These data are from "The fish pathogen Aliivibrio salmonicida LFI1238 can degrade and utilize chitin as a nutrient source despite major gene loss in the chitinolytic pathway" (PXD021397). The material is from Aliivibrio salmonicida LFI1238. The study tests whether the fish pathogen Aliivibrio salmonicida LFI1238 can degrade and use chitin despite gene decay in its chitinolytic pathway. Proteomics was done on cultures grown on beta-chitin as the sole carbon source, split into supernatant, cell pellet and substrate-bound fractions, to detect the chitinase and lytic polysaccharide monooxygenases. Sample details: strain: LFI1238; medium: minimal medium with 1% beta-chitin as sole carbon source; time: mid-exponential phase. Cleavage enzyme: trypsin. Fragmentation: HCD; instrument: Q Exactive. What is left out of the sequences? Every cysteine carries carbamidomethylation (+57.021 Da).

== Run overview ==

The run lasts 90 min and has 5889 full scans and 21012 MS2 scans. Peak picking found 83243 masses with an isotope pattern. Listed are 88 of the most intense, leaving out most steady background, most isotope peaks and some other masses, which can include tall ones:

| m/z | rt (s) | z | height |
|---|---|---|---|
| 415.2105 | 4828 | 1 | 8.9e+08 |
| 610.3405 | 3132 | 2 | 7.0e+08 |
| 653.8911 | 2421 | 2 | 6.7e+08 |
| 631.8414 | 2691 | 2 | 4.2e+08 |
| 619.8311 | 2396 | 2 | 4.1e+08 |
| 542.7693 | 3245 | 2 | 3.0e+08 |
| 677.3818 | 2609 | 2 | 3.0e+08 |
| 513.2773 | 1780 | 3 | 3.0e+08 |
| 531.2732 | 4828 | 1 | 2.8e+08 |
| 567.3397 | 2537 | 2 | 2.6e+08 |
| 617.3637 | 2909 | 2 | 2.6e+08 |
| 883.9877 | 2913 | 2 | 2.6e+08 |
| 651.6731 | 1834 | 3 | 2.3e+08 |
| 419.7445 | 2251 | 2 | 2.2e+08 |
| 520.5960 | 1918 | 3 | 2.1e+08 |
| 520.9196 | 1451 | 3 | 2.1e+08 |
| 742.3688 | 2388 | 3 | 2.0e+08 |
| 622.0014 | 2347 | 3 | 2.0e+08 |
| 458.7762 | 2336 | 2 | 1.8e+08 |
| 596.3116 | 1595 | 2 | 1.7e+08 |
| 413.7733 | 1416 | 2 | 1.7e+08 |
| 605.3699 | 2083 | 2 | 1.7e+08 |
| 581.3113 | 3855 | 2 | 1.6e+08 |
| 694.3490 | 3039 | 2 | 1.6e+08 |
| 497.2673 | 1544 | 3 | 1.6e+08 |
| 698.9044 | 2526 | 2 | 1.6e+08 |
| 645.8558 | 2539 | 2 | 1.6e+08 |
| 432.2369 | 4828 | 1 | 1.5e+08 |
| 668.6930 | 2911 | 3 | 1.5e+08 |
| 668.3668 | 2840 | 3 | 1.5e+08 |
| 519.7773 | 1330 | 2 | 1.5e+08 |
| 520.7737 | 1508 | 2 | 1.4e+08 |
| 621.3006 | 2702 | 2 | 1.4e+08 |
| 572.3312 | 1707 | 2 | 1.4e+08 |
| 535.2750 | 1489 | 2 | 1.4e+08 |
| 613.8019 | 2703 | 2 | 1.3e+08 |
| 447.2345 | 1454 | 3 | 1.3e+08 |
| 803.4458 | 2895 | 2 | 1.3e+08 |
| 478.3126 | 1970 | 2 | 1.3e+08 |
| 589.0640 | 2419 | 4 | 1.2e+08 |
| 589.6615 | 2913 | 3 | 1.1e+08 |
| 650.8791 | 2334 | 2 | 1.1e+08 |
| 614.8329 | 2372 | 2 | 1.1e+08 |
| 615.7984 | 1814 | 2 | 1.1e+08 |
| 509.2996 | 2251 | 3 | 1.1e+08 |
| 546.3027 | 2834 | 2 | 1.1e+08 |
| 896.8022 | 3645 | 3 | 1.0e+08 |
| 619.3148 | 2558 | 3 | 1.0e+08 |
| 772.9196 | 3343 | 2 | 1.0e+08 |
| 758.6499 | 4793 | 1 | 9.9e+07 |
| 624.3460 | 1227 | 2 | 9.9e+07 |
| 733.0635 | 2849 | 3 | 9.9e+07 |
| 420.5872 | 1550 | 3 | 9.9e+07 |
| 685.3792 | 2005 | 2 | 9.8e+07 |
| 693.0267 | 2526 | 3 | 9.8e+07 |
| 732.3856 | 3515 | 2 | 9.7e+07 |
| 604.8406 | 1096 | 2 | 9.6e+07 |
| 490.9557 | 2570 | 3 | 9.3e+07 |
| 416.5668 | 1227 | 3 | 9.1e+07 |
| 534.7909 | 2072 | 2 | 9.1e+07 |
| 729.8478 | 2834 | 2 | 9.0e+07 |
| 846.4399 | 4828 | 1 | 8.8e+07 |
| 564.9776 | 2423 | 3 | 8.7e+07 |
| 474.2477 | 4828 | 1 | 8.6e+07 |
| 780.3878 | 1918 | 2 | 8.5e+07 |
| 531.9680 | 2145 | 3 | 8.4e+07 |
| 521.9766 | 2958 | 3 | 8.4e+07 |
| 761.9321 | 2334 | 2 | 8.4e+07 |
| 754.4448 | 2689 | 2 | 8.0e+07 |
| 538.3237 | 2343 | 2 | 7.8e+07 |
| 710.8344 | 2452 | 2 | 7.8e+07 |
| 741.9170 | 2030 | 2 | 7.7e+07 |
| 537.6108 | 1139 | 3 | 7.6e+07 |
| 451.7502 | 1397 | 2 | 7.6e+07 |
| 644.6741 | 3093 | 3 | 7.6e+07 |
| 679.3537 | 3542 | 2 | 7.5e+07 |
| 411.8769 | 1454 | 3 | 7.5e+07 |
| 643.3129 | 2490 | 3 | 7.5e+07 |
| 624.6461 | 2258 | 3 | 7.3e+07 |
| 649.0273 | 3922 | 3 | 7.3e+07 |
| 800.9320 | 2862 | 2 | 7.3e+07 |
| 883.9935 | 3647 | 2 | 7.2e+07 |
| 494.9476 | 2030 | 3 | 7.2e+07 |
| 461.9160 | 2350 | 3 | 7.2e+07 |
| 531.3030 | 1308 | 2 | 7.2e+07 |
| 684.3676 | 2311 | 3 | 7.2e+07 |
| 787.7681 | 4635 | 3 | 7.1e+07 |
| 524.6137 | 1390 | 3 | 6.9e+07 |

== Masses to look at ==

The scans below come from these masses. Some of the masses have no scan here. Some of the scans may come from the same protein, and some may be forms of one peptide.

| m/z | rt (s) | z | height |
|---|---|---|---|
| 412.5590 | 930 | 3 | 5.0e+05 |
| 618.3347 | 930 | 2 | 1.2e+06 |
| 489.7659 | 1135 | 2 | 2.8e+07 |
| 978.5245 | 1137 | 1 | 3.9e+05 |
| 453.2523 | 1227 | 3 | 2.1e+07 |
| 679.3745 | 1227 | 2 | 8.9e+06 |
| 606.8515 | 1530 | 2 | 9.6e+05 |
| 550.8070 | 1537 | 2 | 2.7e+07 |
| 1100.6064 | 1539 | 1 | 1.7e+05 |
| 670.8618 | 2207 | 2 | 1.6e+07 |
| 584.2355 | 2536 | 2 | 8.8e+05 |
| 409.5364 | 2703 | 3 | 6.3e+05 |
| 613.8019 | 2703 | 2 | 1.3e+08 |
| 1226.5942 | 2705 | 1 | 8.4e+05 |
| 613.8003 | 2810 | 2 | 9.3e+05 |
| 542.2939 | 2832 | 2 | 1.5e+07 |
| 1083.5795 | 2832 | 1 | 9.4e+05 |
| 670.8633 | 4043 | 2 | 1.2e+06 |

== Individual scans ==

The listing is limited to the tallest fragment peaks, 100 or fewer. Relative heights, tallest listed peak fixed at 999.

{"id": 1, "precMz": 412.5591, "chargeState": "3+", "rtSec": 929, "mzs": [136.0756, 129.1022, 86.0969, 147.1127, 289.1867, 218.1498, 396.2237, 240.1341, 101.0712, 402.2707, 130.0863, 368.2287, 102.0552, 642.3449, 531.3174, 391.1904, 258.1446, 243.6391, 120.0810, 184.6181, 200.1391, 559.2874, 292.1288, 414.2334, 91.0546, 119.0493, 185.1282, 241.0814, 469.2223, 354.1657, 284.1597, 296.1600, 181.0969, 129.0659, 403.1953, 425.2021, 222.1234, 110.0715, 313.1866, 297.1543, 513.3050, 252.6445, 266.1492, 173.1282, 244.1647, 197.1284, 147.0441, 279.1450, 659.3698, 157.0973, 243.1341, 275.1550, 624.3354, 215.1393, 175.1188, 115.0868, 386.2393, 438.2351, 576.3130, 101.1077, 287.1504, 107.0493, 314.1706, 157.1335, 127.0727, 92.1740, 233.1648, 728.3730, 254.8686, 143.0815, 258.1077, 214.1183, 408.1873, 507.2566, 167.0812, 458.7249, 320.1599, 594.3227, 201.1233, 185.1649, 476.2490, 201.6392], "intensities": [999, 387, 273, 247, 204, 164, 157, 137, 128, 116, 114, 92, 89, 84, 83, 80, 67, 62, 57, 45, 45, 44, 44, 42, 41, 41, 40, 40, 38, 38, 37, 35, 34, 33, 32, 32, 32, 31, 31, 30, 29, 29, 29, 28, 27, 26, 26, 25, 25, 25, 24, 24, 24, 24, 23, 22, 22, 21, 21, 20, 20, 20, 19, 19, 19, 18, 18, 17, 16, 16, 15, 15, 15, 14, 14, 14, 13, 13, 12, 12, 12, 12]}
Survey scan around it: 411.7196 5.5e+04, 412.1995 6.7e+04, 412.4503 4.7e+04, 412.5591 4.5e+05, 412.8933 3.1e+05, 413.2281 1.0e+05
Proposed peptide: EKGVYQEIAAK [almost certain]
From: Arginine/ornithine periplasmic binding protein-dependent transporter (aotJ, B6EH61)
Fragment assignments: 147.1127 [y1]; 218.1498 [y2]; 289.1867 [y3]; 402.2707 [y4]; 201.6392 [y4++]; 531.3174 [y5]; 659.3698 [y6]; 258.1446 [b2]; 414.2334 [b4]; 129.1022 [y1-H2O]; 130.0863 [y1-NH3]; 200.1391 [y2-H2O]; 201.1233 [y2-NH3]; 513.3050 [y5-H2O]; 642.3449 [y6-NH3]; 240.1341 [b2-H2O]; 297.1543 [b3-H2O]; 396.2237 [b4-H2O]; 559.2874 [b5-H2O]; 102.0552 [a1]; 386.2393 [a4]; 115.0868 [int(AA-CO)]; 143.0815 [int(AA)]; 157.0973 [int(GV)]; 157.1335 [int(IA-CO)]; 185.1282 [int(IA)]; 215.1393 [int(EI-CO)]; 243.1341 [int(EI)]; 258.1077 [int(QE)]; 292.1288 [int(YQ)]; 296.1600 [int(EIA-H2O)]; 314.1706 [int(EIA)]; 320.1599 [int(GVY)]; 86.0969 [immonium L/I]; 101.0712 [immonium Q]; 101.1077 [immonium K]; 136.0756 [immonium Y]

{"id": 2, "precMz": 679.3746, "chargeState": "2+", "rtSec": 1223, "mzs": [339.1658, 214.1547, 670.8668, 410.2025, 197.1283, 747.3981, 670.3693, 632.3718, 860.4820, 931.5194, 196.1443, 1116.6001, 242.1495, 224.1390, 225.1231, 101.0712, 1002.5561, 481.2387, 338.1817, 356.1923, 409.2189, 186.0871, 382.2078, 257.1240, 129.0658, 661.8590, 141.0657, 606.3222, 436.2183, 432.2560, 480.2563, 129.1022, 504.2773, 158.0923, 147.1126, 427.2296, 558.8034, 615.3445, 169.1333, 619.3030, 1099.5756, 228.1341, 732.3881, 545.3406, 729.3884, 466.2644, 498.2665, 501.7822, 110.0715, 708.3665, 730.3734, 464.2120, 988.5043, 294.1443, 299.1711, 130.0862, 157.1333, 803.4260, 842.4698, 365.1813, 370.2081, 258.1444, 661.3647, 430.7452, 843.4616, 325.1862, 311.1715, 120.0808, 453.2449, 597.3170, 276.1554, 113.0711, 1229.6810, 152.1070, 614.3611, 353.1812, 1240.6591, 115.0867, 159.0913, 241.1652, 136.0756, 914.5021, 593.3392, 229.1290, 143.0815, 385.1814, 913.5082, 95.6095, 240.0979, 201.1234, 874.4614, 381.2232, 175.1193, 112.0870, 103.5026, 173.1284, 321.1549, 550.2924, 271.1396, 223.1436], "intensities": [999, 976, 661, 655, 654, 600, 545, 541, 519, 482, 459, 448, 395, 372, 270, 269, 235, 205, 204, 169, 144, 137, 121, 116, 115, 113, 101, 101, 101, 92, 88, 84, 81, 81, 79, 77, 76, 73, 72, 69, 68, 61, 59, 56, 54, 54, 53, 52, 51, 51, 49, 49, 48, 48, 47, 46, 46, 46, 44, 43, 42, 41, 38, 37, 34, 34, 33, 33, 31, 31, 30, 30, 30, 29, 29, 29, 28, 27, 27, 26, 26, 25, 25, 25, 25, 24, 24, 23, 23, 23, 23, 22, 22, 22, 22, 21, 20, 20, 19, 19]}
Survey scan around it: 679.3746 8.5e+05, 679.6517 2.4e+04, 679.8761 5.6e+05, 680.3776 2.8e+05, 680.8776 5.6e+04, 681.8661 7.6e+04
Proposed peptide: QLNAAIDSLREK [almost certain]
From: Arginine/ornithine periplasmic binding protein-dependent transporter (aotJ, B6EH61)
Fragment assignments: 147.1126 [y1]; 276.1554 [y2]; 432.2560 [y3]; 545.3406 [y4]; 632.3718 [y5]; 747.3981 [y6]; 860.4820 [y7]; 430.7452 [y7++]; 931.5194 [y8]; 466.2644 [y8++]; 1002.5561 [y9]; 501.7822 [y9++]; 1116.6001 [y10]; 558.8034 [y10++]; 1229.6810 [y11]; 615.3445 [y11++]; 242.1495 [b2]; 356.1923 [b3]; 427.2296 [b4]; 498.2665 [b5]; 606.3222 [b11++]; 129.1022 [y1-H2O]; 130.0862 [y1-NH3]; 258.1444 [y2-H2O]; 614.3611 [y5-H2O]; 729.3884 [y6-H2O]; 730.3734 [y6-NH3]; 842.4698 [y7-H2O]; 843.4616 [y7-NH3]; 913.5082 [y8-H2O]; 1099.5756 [y10-NH3]; 550.2924 [y10-NH3++]; 224.1390 [b2-H2O]; 225.1231 [b2-NH3]; 338.1817 [b3-H2O]; 339.1658 [b3-NH3]; 409.2189 [b4-H2O]; 410.2025 [b4-NH3]; 480.2563 [b5-H2O]; 481.2387 [b5-NH3]; 593.3392 [b6-H2O]; 708.3665 [b7-H2O]; 597.3170 [b11-H2O++]; 101.0712 [a1]; 214.1547 [a2]; 670.3693 [precursor-H2O++]; 670.8668 [precursor-NH3++]; 115.0867 [int(AA-CO)]; 143.0815 [int(AA)]; 158.0923 [int(NA-CO)]; 173.1284 [int(SL-CO)]; 186.0871 [int(NA)]; 201.1234 [int(SL)]; 228.1341 [int(LN)]; 257.1240 [int(NAA)]; 299.1711 [int(LNA)]; 370.2081 [int(LNAA)]; 112.0870 [immonium R-NH3]

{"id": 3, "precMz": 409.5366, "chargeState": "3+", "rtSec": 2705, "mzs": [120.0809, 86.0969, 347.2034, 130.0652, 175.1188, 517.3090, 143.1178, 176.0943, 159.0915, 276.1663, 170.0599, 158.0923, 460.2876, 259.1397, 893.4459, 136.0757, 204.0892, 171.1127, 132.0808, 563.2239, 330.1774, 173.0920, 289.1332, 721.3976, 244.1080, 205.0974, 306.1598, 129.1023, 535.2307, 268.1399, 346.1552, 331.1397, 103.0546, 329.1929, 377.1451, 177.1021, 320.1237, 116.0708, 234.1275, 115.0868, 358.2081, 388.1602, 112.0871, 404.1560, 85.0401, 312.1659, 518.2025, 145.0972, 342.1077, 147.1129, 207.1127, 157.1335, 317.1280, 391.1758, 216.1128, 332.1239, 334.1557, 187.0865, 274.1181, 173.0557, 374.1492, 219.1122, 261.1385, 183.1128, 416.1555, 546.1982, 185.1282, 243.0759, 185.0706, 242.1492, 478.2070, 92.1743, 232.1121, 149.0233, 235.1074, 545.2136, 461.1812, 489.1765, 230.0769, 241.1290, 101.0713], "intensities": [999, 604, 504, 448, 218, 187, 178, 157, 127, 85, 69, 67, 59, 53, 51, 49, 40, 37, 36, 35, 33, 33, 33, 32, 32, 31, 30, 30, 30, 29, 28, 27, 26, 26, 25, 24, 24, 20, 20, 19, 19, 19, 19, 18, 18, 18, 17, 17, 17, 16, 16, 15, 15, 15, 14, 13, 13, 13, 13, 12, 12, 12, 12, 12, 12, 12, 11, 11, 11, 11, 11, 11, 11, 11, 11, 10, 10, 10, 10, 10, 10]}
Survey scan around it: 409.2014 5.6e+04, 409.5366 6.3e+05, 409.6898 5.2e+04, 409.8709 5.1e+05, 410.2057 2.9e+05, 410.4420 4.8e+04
Proposed peptide: WFGDGFGIATR [almost certain]
From: Arginine/ornithine periplasmic binding protein-dependent transporter (aotJ, B6EH61)
Fragment assignments: 175.1188 [y1]; 276.1663 [y2]; 347.2034 [y3]; 460.2876 [y4]; 517.3090 [y5]; 721.3976 [y7]; 893.4459 [y9]; 334.1557 [b2]; 391.1758 [b3]; 563.2239 [b5]; 158.0923 [y1-NH3]; 259.1397 [y2-NH3]; 329.1929 [y3-H2O]; 330.1774 [y3-NH3]; 545.2136 [b5-H2O]; 306.1598 [a2]; 535.2307 [a5]; 143.1178 [int(GI-CO)]; 145.0972 [int(AT-CO)]; 157.1335 [int(IA-CO)]; 171.1127 [int(GI)]; 173.0557 [int(GD)]; 173.0920 [int(AT)]; 177.1021 [int(FG-CO)]; 185.1282 [int(IA)]; 205.0974 [int(FG)]; 230.0769 [int(GDG)]; 242.1492 [int(GIA)]; 320.1237 [int(FGD)]; 377.1451 [int(FGDG)]; 86.0969 [immonium L/I]; 112.0871 [immonium R-NH3]; 120.0809 [immonium F]; 159.0915 [immonium W]

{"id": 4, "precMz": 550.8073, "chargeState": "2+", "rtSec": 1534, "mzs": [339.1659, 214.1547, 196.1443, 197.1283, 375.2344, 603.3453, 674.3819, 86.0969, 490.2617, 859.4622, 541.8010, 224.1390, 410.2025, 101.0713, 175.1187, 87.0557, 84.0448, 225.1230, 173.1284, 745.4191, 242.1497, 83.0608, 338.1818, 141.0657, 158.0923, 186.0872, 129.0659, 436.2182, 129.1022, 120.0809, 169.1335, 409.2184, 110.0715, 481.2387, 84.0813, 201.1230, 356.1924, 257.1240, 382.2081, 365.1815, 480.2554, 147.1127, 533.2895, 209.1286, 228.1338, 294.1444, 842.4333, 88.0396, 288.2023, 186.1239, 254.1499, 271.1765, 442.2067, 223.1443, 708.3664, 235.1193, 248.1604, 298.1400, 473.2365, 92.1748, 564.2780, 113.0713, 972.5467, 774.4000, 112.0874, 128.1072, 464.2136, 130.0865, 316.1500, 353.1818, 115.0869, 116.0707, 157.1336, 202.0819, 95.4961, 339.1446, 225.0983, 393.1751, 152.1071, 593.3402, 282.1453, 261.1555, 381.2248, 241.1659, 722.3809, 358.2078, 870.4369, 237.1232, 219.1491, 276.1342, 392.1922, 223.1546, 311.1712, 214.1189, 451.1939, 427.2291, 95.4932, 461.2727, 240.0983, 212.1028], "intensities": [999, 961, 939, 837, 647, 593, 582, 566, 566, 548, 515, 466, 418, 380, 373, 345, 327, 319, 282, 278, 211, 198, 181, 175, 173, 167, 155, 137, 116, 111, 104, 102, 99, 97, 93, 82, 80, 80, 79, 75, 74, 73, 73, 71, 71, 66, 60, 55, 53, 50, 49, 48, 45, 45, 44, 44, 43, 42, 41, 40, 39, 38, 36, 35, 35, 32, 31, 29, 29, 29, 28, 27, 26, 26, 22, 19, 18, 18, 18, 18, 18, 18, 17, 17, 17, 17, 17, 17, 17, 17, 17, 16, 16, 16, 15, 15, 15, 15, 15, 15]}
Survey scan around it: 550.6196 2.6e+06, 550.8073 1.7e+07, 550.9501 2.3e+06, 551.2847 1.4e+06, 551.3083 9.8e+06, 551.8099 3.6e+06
Against scan 2, this peptide measures about 257.13 Da lighter. Shared peaks include scan 2's b2, b3 and b4. Shifted by that mass: scan 2's y3 to 175.1187 (y1 here), y4 to 288.2023 (y2 here), y5 to 375.2344 (y3 here), y6 to 490.2617 (y4 here), y7 to 603.3453 (y5 here).
Proposed peptide: QLNAAIDSLR [almost certain]
From: Arginine/ornithine periplasmic binding protein-dependent transporter (aotJ, B6EH61)
Fragment assignments: 175.1187 [y1]; 288.2023 [y2]; 375.2344 [y3]; 490.2617 [y4]; 603.3453 [y5]; 674.3819 [y6]; 745.4191 [y7]; 859.4622 [y8]; 972.5467 [y9]; 242.1497 [b2]; 356.1924 [b3]; 427.2291 [b4]; 158.0923 [y1-NH3]; 271.1765 [y2-NH3]; 358.2078 [y3-NH3]; 473.2365 [y4-NH3]; 842.4333 [y8-NH3]; 224.1390 [b2-H2O]; 225.1230 [b2-NH3]; 338.1818 [b3-H2O]; 339.1659 [b3-NH3]; 409.2184 [b4-H2O]; 410.2025 [b4-NH3]; 480.2554 [b5-H2O]; 481.2387 [b5-NH3]; 593.3402 [b6-H2O]; 708.3664 [b7-H2O]; 101.0713 [a1]; 214.1547 [a2]; 541.8010 [precursor-H2O++]; 173.1284 [int(SL-CO)]; 186.0872 [int(NA)]; 201.1230 [int(SL)]; 228.1338 [int(LN)]; 257.1240 [int(NAA)]; 298.1400 [int(IDS-H2O)]; 316.1500 [int(IDS)]; 84.0448 [immonium Q-NH3]; 86.0969 [immonium L/I]; 87.0557 [immonium N]; 88.0396 [immonium D]; 112.0874 [immonium R-NH3]

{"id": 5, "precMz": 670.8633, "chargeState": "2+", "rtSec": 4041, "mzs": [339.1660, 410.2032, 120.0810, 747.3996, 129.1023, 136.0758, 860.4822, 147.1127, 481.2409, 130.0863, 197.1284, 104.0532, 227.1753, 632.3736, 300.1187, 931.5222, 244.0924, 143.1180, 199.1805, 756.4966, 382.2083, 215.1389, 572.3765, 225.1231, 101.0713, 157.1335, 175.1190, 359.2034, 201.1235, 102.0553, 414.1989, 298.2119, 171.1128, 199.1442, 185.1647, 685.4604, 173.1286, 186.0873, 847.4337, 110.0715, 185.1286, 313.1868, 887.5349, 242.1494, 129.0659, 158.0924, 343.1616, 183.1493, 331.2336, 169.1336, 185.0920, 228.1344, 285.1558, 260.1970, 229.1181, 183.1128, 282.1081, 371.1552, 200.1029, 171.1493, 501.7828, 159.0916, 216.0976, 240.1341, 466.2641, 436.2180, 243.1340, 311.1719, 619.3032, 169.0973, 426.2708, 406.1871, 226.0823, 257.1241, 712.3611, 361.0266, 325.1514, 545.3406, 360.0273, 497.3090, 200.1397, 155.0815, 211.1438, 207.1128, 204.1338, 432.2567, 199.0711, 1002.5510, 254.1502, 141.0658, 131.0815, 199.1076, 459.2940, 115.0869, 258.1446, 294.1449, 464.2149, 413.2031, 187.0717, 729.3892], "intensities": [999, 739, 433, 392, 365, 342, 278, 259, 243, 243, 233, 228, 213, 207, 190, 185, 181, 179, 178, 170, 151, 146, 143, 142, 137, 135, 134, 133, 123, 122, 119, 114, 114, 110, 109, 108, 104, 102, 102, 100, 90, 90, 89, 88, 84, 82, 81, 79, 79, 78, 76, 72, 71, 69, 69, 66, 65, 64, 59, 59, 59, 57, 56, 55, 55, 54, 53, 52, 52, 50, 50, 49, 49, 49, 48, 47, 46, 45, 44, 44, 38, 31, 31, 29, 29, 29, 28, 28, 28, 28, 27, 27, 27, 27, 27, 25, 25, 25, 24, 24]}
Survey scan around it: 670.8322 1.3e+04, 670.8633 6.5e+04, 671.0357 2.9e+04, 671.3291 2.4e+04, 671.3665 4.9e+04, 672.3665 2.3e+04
Against scan 2, the neutral mass is about 17.02 Da lighter. Shared peaks include that scan's y4, y5, y6, y7, y8, y8++, y9 and y9++. Shifted by that mass: scan 2's b2 to 225.1231, b3 to 339.1660, b4 to 410.2032, b5 to 481.2409.
Proposed peptide: (pyro)-QLNAAIDSLREK [almost certain]
From: Arginine/ornithine periplasmic binding protein-dependent transporter (aotJ, B6EH61)
Fragment assignments: 147.1127 [y1]; 432.2567 [y3]; 545.3406 [y4]; 632.3736 [y5]; 747.3996 [y6]; 860.4822 [y7]; 931.5222 [y8]; 466.2641 [y8++]; 1002.5510 [y9]; 501.7828 [y9++]; 225.1231 [b2]; 339.1660 [b3]; 410.2032 [b4]; 481.2409 [b5]; 129.1023 [y1-H2O]; 130.0863 [y1-NH3]; 258.1446 [y2-H2O]; 729.3892 [y6-H2O]; 207.1128 [b2-H2O]; 464.2149 [b5-NH3]; 197.1284 [a2]; 311.1719 [a3]; 382.2083 [a4]; 257.1241 [int(NAA)]; 101.0713 [immonium Q]; 102.0553 [immonium E]
Likely also present: AVNEVGAAPSDLMAILQALK (3+), giving 171.1128 [b2]; 260.1970 [y2]; 285.1558 [b3]; 331.2336 [y3]; 414.1989 [b4]; 459.2940 [y4]; 572.3765 [y5]; 685.4604 [y6]; 712.3611 [b8]; 756.4966 [y7]; 887.5349 [y8]

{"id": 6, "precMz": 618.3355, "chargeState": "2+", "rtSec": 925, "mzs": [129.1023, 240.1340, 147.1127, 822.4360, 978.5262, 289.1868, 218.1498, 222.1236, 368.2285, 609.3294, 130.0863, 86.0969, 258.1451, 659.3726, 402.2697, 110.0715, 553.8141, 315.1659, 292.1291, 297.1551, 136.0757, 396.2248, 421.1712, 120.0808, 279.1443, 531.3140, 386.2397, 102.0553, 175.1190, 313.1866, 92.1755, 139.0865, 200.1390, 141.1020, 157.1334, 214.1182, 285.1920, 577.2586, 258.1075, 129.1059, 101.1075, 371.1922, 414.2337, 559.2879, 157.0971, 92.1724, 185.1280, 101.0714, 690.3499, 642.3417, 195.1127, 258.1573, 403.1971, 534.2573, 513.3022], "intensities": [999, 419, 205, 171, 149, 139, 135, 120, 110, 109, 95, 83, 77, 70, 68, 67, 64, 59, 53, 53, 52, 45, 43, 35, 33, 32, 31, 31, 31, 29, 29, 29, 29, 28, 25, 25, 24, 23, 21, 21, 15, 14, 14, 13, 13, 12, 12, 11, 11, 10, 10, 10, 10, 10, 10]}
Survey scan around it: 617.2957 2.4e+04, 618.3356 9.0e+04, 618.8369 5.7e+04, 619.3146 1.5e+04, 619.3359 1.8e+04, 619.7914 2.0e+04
Same neutral mass as scan 1, at another charge and at about the same time. Shared peaks include scan 1's b2, b4, y1, y2, y3, y4, y5 and y6.
Proposed peptide: EKGVYQEIAAK [almost certain]
From: Arginine/ornithine periplasmic binding protein-dependent transporter (aotJ, B6EH61)
Fragment assignments: 147.1127 [y1]; 218.1498 [y2]; 289.1868 [y3]; 402.2697 [y4]; 531.3140 [y5]; 659.3726 [y6]; 822.4360 [y7]; 978.5262 [y9]; 553.8141 [y10++]; 258.1451 [b2]; 315.1659 [b3]; 414.2337 [b4]; 129.1023 [y1-H2O]; 130.0863 [y1-NH3]; 200.1390 [y2-H2O]; 513.3022 [y5-H2O]; 642.3417 [y6-NH3]; 240.1340 [b2-H2O]; 297.1551 [b3-H2O]; 396.2248 [b4-H2O]; 559.2879 [b5-H2O]; 102.0553 [a1]; 386.2397 [a4]; 609.3294 [precursor-H2O++]; 157.0971 [int(GV)]; 157.1334 [int(IA-CO)]; 185.1280 [int(IA)]; 258.1075 [int(QE)]; 285.1920 [int(KGV)]; 292.1291 [int(YQ)]; 371.1922 [int(QEI)]; 421.1712 [int(YQE)]; 534.2573 [int(YQEI)]; 86.0969 [immonium L/I]; 101.0714 [immonium Q]; 101.1075 [immonium K]; 136.0757 [immonium Y]

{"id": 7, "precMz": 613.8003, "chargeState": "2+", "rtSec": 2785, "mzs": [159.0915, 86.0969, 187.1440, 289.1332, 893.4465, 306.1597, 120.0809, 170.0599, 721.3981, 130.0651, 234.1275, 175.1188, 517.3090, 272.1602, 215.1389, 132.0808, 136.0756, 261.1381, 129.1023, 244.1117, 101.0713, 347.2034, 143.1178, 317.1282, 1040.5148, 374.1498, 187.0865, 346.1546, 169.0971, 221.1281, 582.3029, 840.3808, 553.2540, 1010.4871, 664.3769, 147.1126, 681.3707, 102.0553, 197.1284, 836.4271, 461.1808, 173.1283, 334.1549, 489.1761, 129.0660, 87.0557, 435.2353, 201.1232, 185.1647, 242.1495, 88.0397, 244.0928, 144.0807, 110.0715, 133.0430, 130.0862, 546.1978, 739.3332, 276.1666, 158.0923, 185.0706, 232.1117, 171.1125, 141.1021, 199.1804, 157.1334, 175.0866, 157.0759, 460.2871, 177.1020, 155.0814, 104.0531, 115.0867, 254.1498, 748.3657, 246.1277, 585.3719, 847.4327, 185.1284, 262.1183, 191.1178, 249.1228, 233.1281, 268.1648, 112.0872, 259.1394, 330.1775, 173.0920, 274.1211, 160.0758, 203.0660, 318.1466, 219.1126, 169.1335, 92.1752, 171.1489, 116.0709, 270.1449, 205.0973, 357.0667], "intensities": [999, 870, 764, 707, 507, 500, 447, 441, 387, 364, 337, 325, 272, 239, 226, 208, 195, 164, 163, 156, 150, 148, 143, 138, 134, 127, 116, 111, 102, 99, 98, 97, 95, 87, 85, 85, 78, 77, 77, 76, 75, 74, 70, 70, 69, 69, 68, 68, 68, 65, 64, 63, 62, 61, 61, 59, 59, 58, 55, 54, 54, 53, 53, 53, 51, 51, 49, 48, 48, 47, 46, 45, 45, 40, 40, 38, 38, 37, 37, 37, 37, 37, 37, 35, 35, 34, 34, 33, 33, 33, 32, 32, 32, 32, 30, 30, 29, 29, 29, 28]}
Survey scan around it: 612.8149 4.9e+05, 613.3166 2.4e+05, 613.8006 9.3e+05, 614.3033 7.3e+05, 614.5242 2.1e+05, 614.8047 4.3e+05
The same neutral mass as scan 3, in a different charge state. Recurring here: that scan's b2, y1, y2, y3, y4, y5, y7 and y9.
Proposed peptide: WFGDGFGIATR [almost certain]
From: Arginine/ornithine periplasmic binding protein-dependent transporter (aotJ, B6EH61)
Fragment assignments: 175.1188 [y1]; 276.1666 [y2]; 347.2034 [y3]; 460.2871 [y4]; 517.3090 [y5]; 664.3769 [y6]; 721.3981 [y7]; 836.4271 [y8]; 893.4465 [y9]; 1040.5148 [y10]; 334.1549 [b2]; 158.0923 [y1-NH3]; 259.1394 [y2-NH3]; 330.1775 [y3-NH3]; 306.1597 [a2]; 242.1495 [int(GIA)]; 262.1183 [int(GFG)]; 86.0969 [immonium L/I]; 88.0397 [immonium D]; 112.0872 [immonium R-NH3]; 120.0809 [immonium F]; 159.0915 [immonium W]

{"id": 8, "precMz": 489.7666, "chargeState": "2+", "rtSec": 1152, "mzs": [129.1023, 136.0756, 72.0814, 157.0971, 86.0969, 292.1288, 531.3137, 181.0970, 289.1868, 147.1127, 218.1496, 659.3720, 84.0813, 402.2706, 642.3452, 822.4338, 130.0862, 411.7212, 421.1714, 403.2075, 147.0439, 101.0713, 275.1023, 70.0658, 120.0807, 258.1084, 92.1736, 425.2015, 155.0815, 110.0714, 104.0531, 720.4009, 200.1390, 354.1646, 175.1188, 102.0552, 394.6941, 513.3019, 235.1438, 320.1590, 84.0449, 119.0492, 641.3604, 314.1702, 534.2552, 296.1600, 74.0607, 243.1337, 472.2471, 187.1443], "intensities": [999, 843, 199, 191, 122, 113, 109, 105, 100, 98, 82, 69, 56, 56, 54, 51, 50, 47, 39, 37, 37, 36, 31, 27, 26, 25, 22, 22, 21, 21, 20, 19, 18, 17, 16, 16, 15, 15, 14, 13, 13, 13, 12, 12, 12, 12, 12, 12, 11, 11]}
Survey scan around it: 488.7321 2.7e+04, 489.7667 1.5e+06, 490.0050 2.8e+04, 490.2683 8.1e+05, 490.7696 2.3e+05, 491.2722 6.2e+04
Relative to scan 1, the neutral mass is about 257.14 Da lighter. The peaks in common include that scan's y1, y2, y3, y4, y5 and y6. Moved by the same mass: that scan's b4 to 157.0971 (b2 here).
Proposed peptide: GVYQEIAAK [almost certain]
From: Arginine/ornithine periplasmic binding protein-dependent transporter (aotJ, B6EH61)
Fragment assignments: 147.1127 [y1]; 218.1496 [y2]; 289.1868 [y3]; 402.2706 [y4]; 531.3137 [y5]; 659.3720 [y6]; 822.4338 [y7]; 411.7212 [y7++]; 157.0971 [b2]; 320.1590 [b3]; 130.0862 [y1-NH3]; 200.1390 [y2-H2O]; 513.3019 [y5-H2O]; 641.3604 [y6-H2O]; 642.3452 [y6-NH3]; 403.2075 [y7-NH3++]; 129.1023 [a2]; 243.1337 [int(EI)]; 258.1084 [int(QE)]; 292.1288 [int(YQ)]; 296.1600 [int(EIA-H2O)]; 314.1702 [int(EIA)]; 421.1714 [int(YQE)]; 534.2552 [int(YQEI)]; 72.0814 [immonium V]; 84.0449 [immonium E-H2O]; 84.0813 [immonium K-NH3]; 86.0969 [immonium L/I]; 101.0713 [immonium Q]; 102.0552 [immonium E]; 136.0756 [immonium Y]

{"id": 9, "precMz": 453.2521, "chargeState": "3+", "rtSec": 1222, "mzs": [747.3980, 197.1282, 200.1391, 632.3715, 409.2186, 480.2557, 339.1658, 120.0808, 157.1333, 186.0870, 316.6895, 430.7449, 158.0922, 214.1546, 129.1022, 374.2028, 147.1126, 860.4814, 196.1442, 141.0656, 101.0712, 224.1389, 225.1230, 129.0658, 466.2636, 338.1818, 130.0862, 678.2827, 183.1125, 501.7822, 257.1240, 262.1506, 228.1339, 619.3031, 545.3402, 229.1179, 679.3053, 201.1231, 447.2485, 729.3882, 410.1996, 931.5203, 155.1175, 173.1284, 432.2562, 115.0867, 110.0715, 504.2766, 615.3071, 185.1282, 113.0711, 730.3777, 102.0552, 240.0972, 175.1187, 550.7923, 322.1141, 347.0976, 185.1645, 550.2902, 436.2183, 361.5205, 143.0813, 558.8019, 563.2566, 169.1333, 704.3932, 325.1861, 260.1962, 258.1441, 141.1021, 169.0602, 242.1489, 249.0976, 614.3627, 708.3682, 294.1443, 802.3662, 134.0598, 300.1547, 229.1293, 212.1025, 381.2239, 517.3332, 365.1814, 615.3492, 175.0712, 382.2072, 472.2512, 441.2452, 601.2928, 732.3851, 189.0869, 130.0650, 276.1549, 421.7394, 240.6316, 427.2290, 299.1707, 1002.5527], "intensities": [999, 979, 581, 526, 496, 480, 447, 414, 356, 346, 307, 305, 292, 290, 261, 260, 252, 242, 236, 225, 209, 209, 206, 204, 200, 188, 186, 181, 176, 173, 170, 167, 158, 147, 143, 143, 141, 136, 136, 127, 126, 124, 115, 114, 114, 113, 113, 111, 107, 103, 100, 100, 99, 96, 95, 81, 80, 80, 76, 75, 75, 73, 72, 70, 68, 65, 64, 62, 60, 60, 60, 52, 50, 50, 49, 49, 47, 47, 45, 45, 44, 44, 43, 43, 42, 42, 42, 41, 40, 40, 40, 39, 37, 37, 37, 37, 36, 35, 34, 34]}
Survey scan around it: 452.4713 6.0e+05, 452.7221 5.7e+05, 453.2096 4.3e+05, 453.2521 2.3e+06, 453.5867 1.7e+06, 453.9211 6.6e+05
The same neutral mass as scan 2, in a different charge state and at about the same time. The peaks in common include that scan's y7, y7++, y8, y8++, y9, y9++, y10++ and y11++.
Proposed peptide: QLNAAIDSLREK [almost certain]
From: Arginine/ornithine periplasmic binding protein-dependent transporter (aotJ, B6EH61)
Fragment assignments: 147.1126 [y1]; 276.1549 [y2]; 432.2562 [y3]; 545.3402 [y4]; 632.3715 [y5]; 316.6895 [y5++]; 747.3980 [y6]; 374.2028 [y6++]; 860.4814 [y7]; 430.7449 [y7++]; 931.5203 [y8]; 466.2636 [y8++]; 1002.5527 [y9]; 501.7822 [y9++]; 558.8019 [y10++]; 615.3492 [y11++]; 242.1489 [b2]; 427.2290 [b4]; 129.1022 [y1-H2O]; 130.0862 [y1-NH3]; 258.1441 [y2-H2O]; 614.3627 [y5-H2O]; 729.3882 [y6-H2O]; 730.3777 [y6-NH3]; 421.7394 [y7-H2O++]; 550.2902 [y10-NH3++]; 224.1389 [b2-H2O]; 225.1230 [b2-NH3]; 338.1818 [b3-H2O]; 339.1658 [b3-NH3]; 409.2186 [b4-H2O]; 410.1996 [b4-NH3]; 480.2557 [b5-H2O]; 708.3682 [b7-H2O]; 101.0712 [a1]; 214.1546 [a2]; 447.2485 [precursor-H2O+++]; 115.0867 [int(AA-CO)]; 143.0813 [int(AA)]; 157.1333 [int(AI-CO)]; 158.0922 [int(NA-CO)]; 173.1284 [int(SL-CO)]; 183.1125 [int(SL-H2O)]; 185.1282 [int(AI)]; 186.0870 [int(NA)]; 200.1391 [int(LN-CO)]; 201.1231 [int(SL)]; 228.1339 [int(LN)]; 229.1179 [int(ID)]; 257.1240 [int(NAA)]; 299.1707 [int(LNA)]; 300.1547 [int(AID)]; 472.2512 [int(DSLR)]; 102.0552 [immonium E]; 550.7923 [y10-NH3++ M+1]

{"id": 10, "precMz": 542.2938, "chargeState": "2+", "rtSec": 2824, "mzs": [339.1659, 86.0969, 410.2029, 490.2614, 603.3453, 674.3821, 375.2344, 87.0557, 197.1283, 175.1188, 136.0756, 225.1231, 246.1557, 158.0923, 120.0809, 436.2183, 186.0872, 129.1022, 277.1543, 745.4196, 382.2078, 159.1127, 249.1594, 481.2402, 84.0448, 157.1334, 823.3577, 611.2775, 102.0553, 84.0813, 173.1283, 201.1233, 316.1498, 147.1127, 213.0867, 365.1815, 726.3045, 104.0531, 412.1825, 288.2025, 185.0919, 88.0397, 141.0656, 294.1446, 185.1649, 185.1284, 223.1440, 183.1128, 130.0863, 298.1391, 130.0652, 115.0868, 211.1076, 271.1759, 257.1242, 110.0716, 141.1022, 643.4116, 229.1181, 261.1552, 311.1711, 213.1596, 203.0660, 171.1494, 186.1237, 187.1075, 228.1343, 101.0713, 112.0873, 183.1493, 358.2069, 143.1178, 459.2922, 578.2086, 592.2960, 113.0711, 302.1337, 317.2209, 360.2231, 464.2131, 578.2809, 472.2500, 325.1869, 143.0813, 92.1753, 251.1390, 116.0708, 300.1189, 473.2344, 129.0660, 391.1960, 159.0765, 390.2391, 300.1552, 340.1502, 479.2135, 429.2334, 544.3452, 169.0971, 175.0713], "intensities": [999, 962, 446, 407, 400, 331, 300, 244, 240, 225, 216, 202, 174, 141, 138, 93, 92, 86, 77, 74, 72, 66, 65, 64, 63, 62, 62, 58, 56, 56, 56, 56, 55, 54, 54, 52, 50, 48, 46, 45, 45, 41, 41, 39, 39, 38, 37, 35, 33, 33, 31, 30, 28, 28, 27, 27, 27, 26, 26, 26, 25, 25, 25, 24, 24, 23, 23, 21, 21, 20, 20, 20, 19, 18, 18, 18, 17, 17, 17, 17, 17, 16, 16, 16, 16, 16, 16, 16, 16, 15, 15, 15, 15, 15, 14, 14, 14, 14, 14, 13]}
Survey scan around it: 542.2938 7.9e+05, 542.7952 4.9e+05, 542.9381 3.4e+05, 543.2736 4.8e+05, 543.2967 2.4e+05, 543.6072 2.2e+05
Against scan 4, this peptide measures about 17.03 Da lighter. Recurring here: scan 4's y1, y2, y3, y4, y5, y6 and y7. Moved by the same mass: that scan's b2 to 225.1231, b3 to 339.1659, b4 to 410.2029.
Proposed peptide: (pyro)-QLNAAIDSLR [almost certain]
From: Arginine/ornithine periplasmic binding protein-dependent transporter (aotJ, B6EH61)
Fragment assignments: 175.1188 [y1]; 288.2025 [y2]; 375.2344 [y3]; 490.2614 [y4]; 603.3453 [y5]; 674.3821 [y6]; 745.4196 [y7]; 225.1231 [b2]; 339.1659 [b3]; 410.2029 [b4]; 481.2402 [b5]; 158.0923 [y1-NH3]; 271.1759 [y2-NH3]; 358.2069 [y3-NH3]; 472.2500 [y4-H2O]; 473.2344 [y4-NH3]; 464.2131 [b5-NH3]; 84.0448 [a1]; 197.1283 [a2]; 311.1711 [a3]; 382.2078 [a4]; 115.0868 [int(AA-CO)]; 143.0813 [int(AA)]; 157.1334 [int(AI-CO)]; 173.1283 [int(SL-CO)]; 175.0713 [int(DS-CO)]; 183.1128 [int(SL-H2O)]; 185.1284 [int(AI)]; 186.0872 [int(NA)]; 201.1233 [int(SL)]; 203.0660 [int(DS)]; 228.1343 [int(LN)]; 229.1181 [int(ID)]; 257.1242 [int(NAA)]; 298.1391 [int(IDS-H2O)]; 300.1552 [int(AID)]; 316.1498 [int(IDS)]; 429.2334 [int(IDSL)]; 86.0969 [immonium L/I]; 87.0557 [immonium N]; 88.0397 [immonium D]; 101.0713 [immonium Q]; 112.0873 [immonium R-NH3]
Likely also present: YLVSDLIPDSYDAR (3+), giving 246.1557 [y2]; 277.1543 [b2]; 578.2809 [b5]; 611.2775 [y5]; 726.3045 [y6]; 823.3577 [y7]

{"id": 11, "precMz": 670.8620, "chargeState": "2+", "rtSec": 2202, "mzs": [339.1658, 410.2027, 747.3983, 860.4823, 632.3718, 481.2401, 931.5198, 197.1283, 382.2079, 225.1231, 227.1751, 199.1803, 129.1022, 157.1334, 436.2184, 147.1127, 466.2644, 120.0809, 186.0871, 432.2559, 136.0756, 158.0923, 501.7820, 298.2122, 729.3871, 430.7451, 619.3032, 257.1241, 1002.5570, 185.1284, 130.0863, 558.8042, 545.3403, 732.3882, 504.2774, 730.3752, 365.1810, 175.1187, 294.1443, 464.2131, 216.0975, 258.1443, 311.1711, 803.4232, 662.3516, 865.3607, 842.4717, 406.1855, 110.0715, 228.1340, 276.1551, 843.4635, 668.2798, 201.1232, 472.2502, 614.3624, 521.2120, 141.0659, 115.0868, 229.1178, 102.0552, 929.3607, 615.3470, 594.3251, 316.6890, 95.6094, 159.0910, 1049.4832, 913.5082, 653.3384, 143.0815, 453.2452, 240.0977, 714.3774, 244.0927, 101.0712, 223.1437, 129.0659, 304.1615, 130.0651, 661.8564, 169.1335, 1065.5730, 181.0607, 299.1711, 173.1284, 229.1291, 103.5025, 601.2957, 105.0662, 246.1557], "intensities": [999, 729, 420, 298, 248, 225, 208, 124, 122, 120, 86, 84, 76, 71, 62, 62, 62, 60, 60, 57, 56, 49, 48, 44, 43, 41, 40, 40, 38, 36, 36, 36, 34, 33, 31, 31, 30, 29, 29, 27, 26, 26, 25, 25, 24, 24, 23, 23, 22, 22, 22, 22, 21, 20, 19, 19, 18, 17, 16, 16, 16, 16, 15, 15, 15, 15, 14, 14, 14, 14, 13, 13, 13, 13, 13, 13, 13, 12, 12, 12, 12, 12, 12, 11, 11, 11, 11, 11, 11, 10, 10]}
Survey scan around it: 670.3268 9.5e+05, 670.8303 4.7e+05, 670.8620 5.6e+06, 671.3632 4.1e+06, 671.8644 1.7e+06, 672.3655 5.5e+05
Same precursor as scan 5, but 31 min earlier. Shared peaks include that scan's y4, y5, y6, y7, y8, y8++, y9 and y9++.
Proposed peptide: (pyro)-QLNAAIDSLREK [almost certain]
From: Arginine/ornithine periplasmic binding protein-dependent transporter (aotJ, B6EH61)
Fragment assignments: 147.1127 [y1]; 276.1551 [y2]; 432.2559 [y3]; 545.3403 [y4]; 632.3718 [y5]; 747.3983 [y6]; 860.4823 [y7]; 430.7451 [y7++]; 931.5198 [y8]; 466.2644 [y8++]; 1002.5570 [y9]; 501.7820 [y9++]; 558.8042 [y10++]; 615.3470 [y11++]; 225.1231 [b2]; 339.1658 [b3]; 410.2027 [b4]; 481.2401 [b5]; 594.3251 [b6]; 1065.5730 [b10]; 129.1022 [y1-H2O]; 130.0863 [y1-NH3]; 258.1443 [y2-H2O]; 614.3624 [y5-H2O]; 729.3871 [y6-H2O]; 730.3752 [y6-NH3]; 842.4717 [y7-H2O]; 843.4635 [y7-NH3]; 913.5082 [y8-H2O]; 464.2131 [b5-NH3]; 197.1283 [a2]; 311.1711 [a3]; 382.2079 [a4]; 453.2452 [a5]; 661.8564 [precursor-H2O++]; 662.3516 [precursor-NH3++]; 115.0868 [int(AA-CO)]; 143.0815 [int(AA)]; 157.1334 [int(AI-CO)]; 158.0923 [int(NA-CO)]; 173.1284 [int(SL-CO)]; 185.1284 [int(AI)]; 186.0871 [int(NA)]; 201.1232 [int(SL)]; 228.1340 [int(LN)]; 229.1178 [int(ID)]; 257.1241 [int(NAA)]; 299.1711 [int(LNA)]; 472.2502 [int(DSLR)]; 101.0712 [immonium Q]; 102.0552 [immonium E]
Likely also present: LLALNM(ox)FDCAR (2+), giving 175.1187 [y1]; 227.1751 [b2]; 246.1557 [y2]; 298.2122 [b3]; 406.1855 [y3]; 521.2120 [y4]; 668.2798 [y5]; 929.3607 [y7]

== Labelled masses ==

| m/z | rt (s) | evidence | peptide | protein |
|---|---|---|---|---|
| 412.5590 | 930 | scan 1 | EKGVYQEIAAK | aotJ |
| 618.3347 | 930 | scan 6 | EKGVYQEIAAK | aotJ |
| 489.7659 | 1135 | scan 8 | GVYQEIAAK | aotJ |
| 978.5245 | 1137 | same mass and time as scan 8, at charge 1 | GVYQEIAAK | aotJ |
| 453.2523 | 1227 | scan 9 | QLNAAIDSLREK | aotJ |
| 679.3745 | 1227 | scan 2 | QLNAAIDSLREK | aotJ |
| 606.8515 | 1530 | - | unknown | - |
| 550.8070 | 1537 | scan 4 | QLNAAIDSLR | aotJ |
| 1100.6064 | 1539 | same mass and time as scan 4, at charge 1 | QLNAAIDSLR | aotJ |
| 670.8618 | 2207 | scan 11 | (pyro)-QLNAAIDSLREK | aotJ |
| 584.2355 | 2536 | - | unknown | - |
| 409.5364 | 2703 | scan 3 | WFGDGFGIATR | aotJ |
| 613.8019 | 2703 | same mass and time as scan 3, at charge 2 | WFGDGFGIATR | aotJ |
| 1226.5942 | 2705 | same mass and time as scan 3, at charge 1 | WFGDGFGIATR | aotJ |
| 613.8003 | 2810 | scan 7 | WFGDGFGIATR | aotJ |
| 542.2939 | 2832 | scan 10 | (pyro)-QLNAAIDSLR | aotJ |
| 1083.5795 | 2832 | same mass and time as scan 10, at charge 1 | (pyro)-QLNAAIDSLR | aotJ |
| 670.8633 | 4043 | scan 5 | (pyro)-QLNAAIDSLREK | aotJ |

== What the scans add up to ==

- Scans 1, 2, 3, 4, 5, 6, 7, 8, 9, 10 and 11: 5 peptides of Arginine/ornithine periplasmic binding protein-dependent transporter (aotJ, B6EH61). These scans cover residues 210-220 and 229-249 of its 258 residues.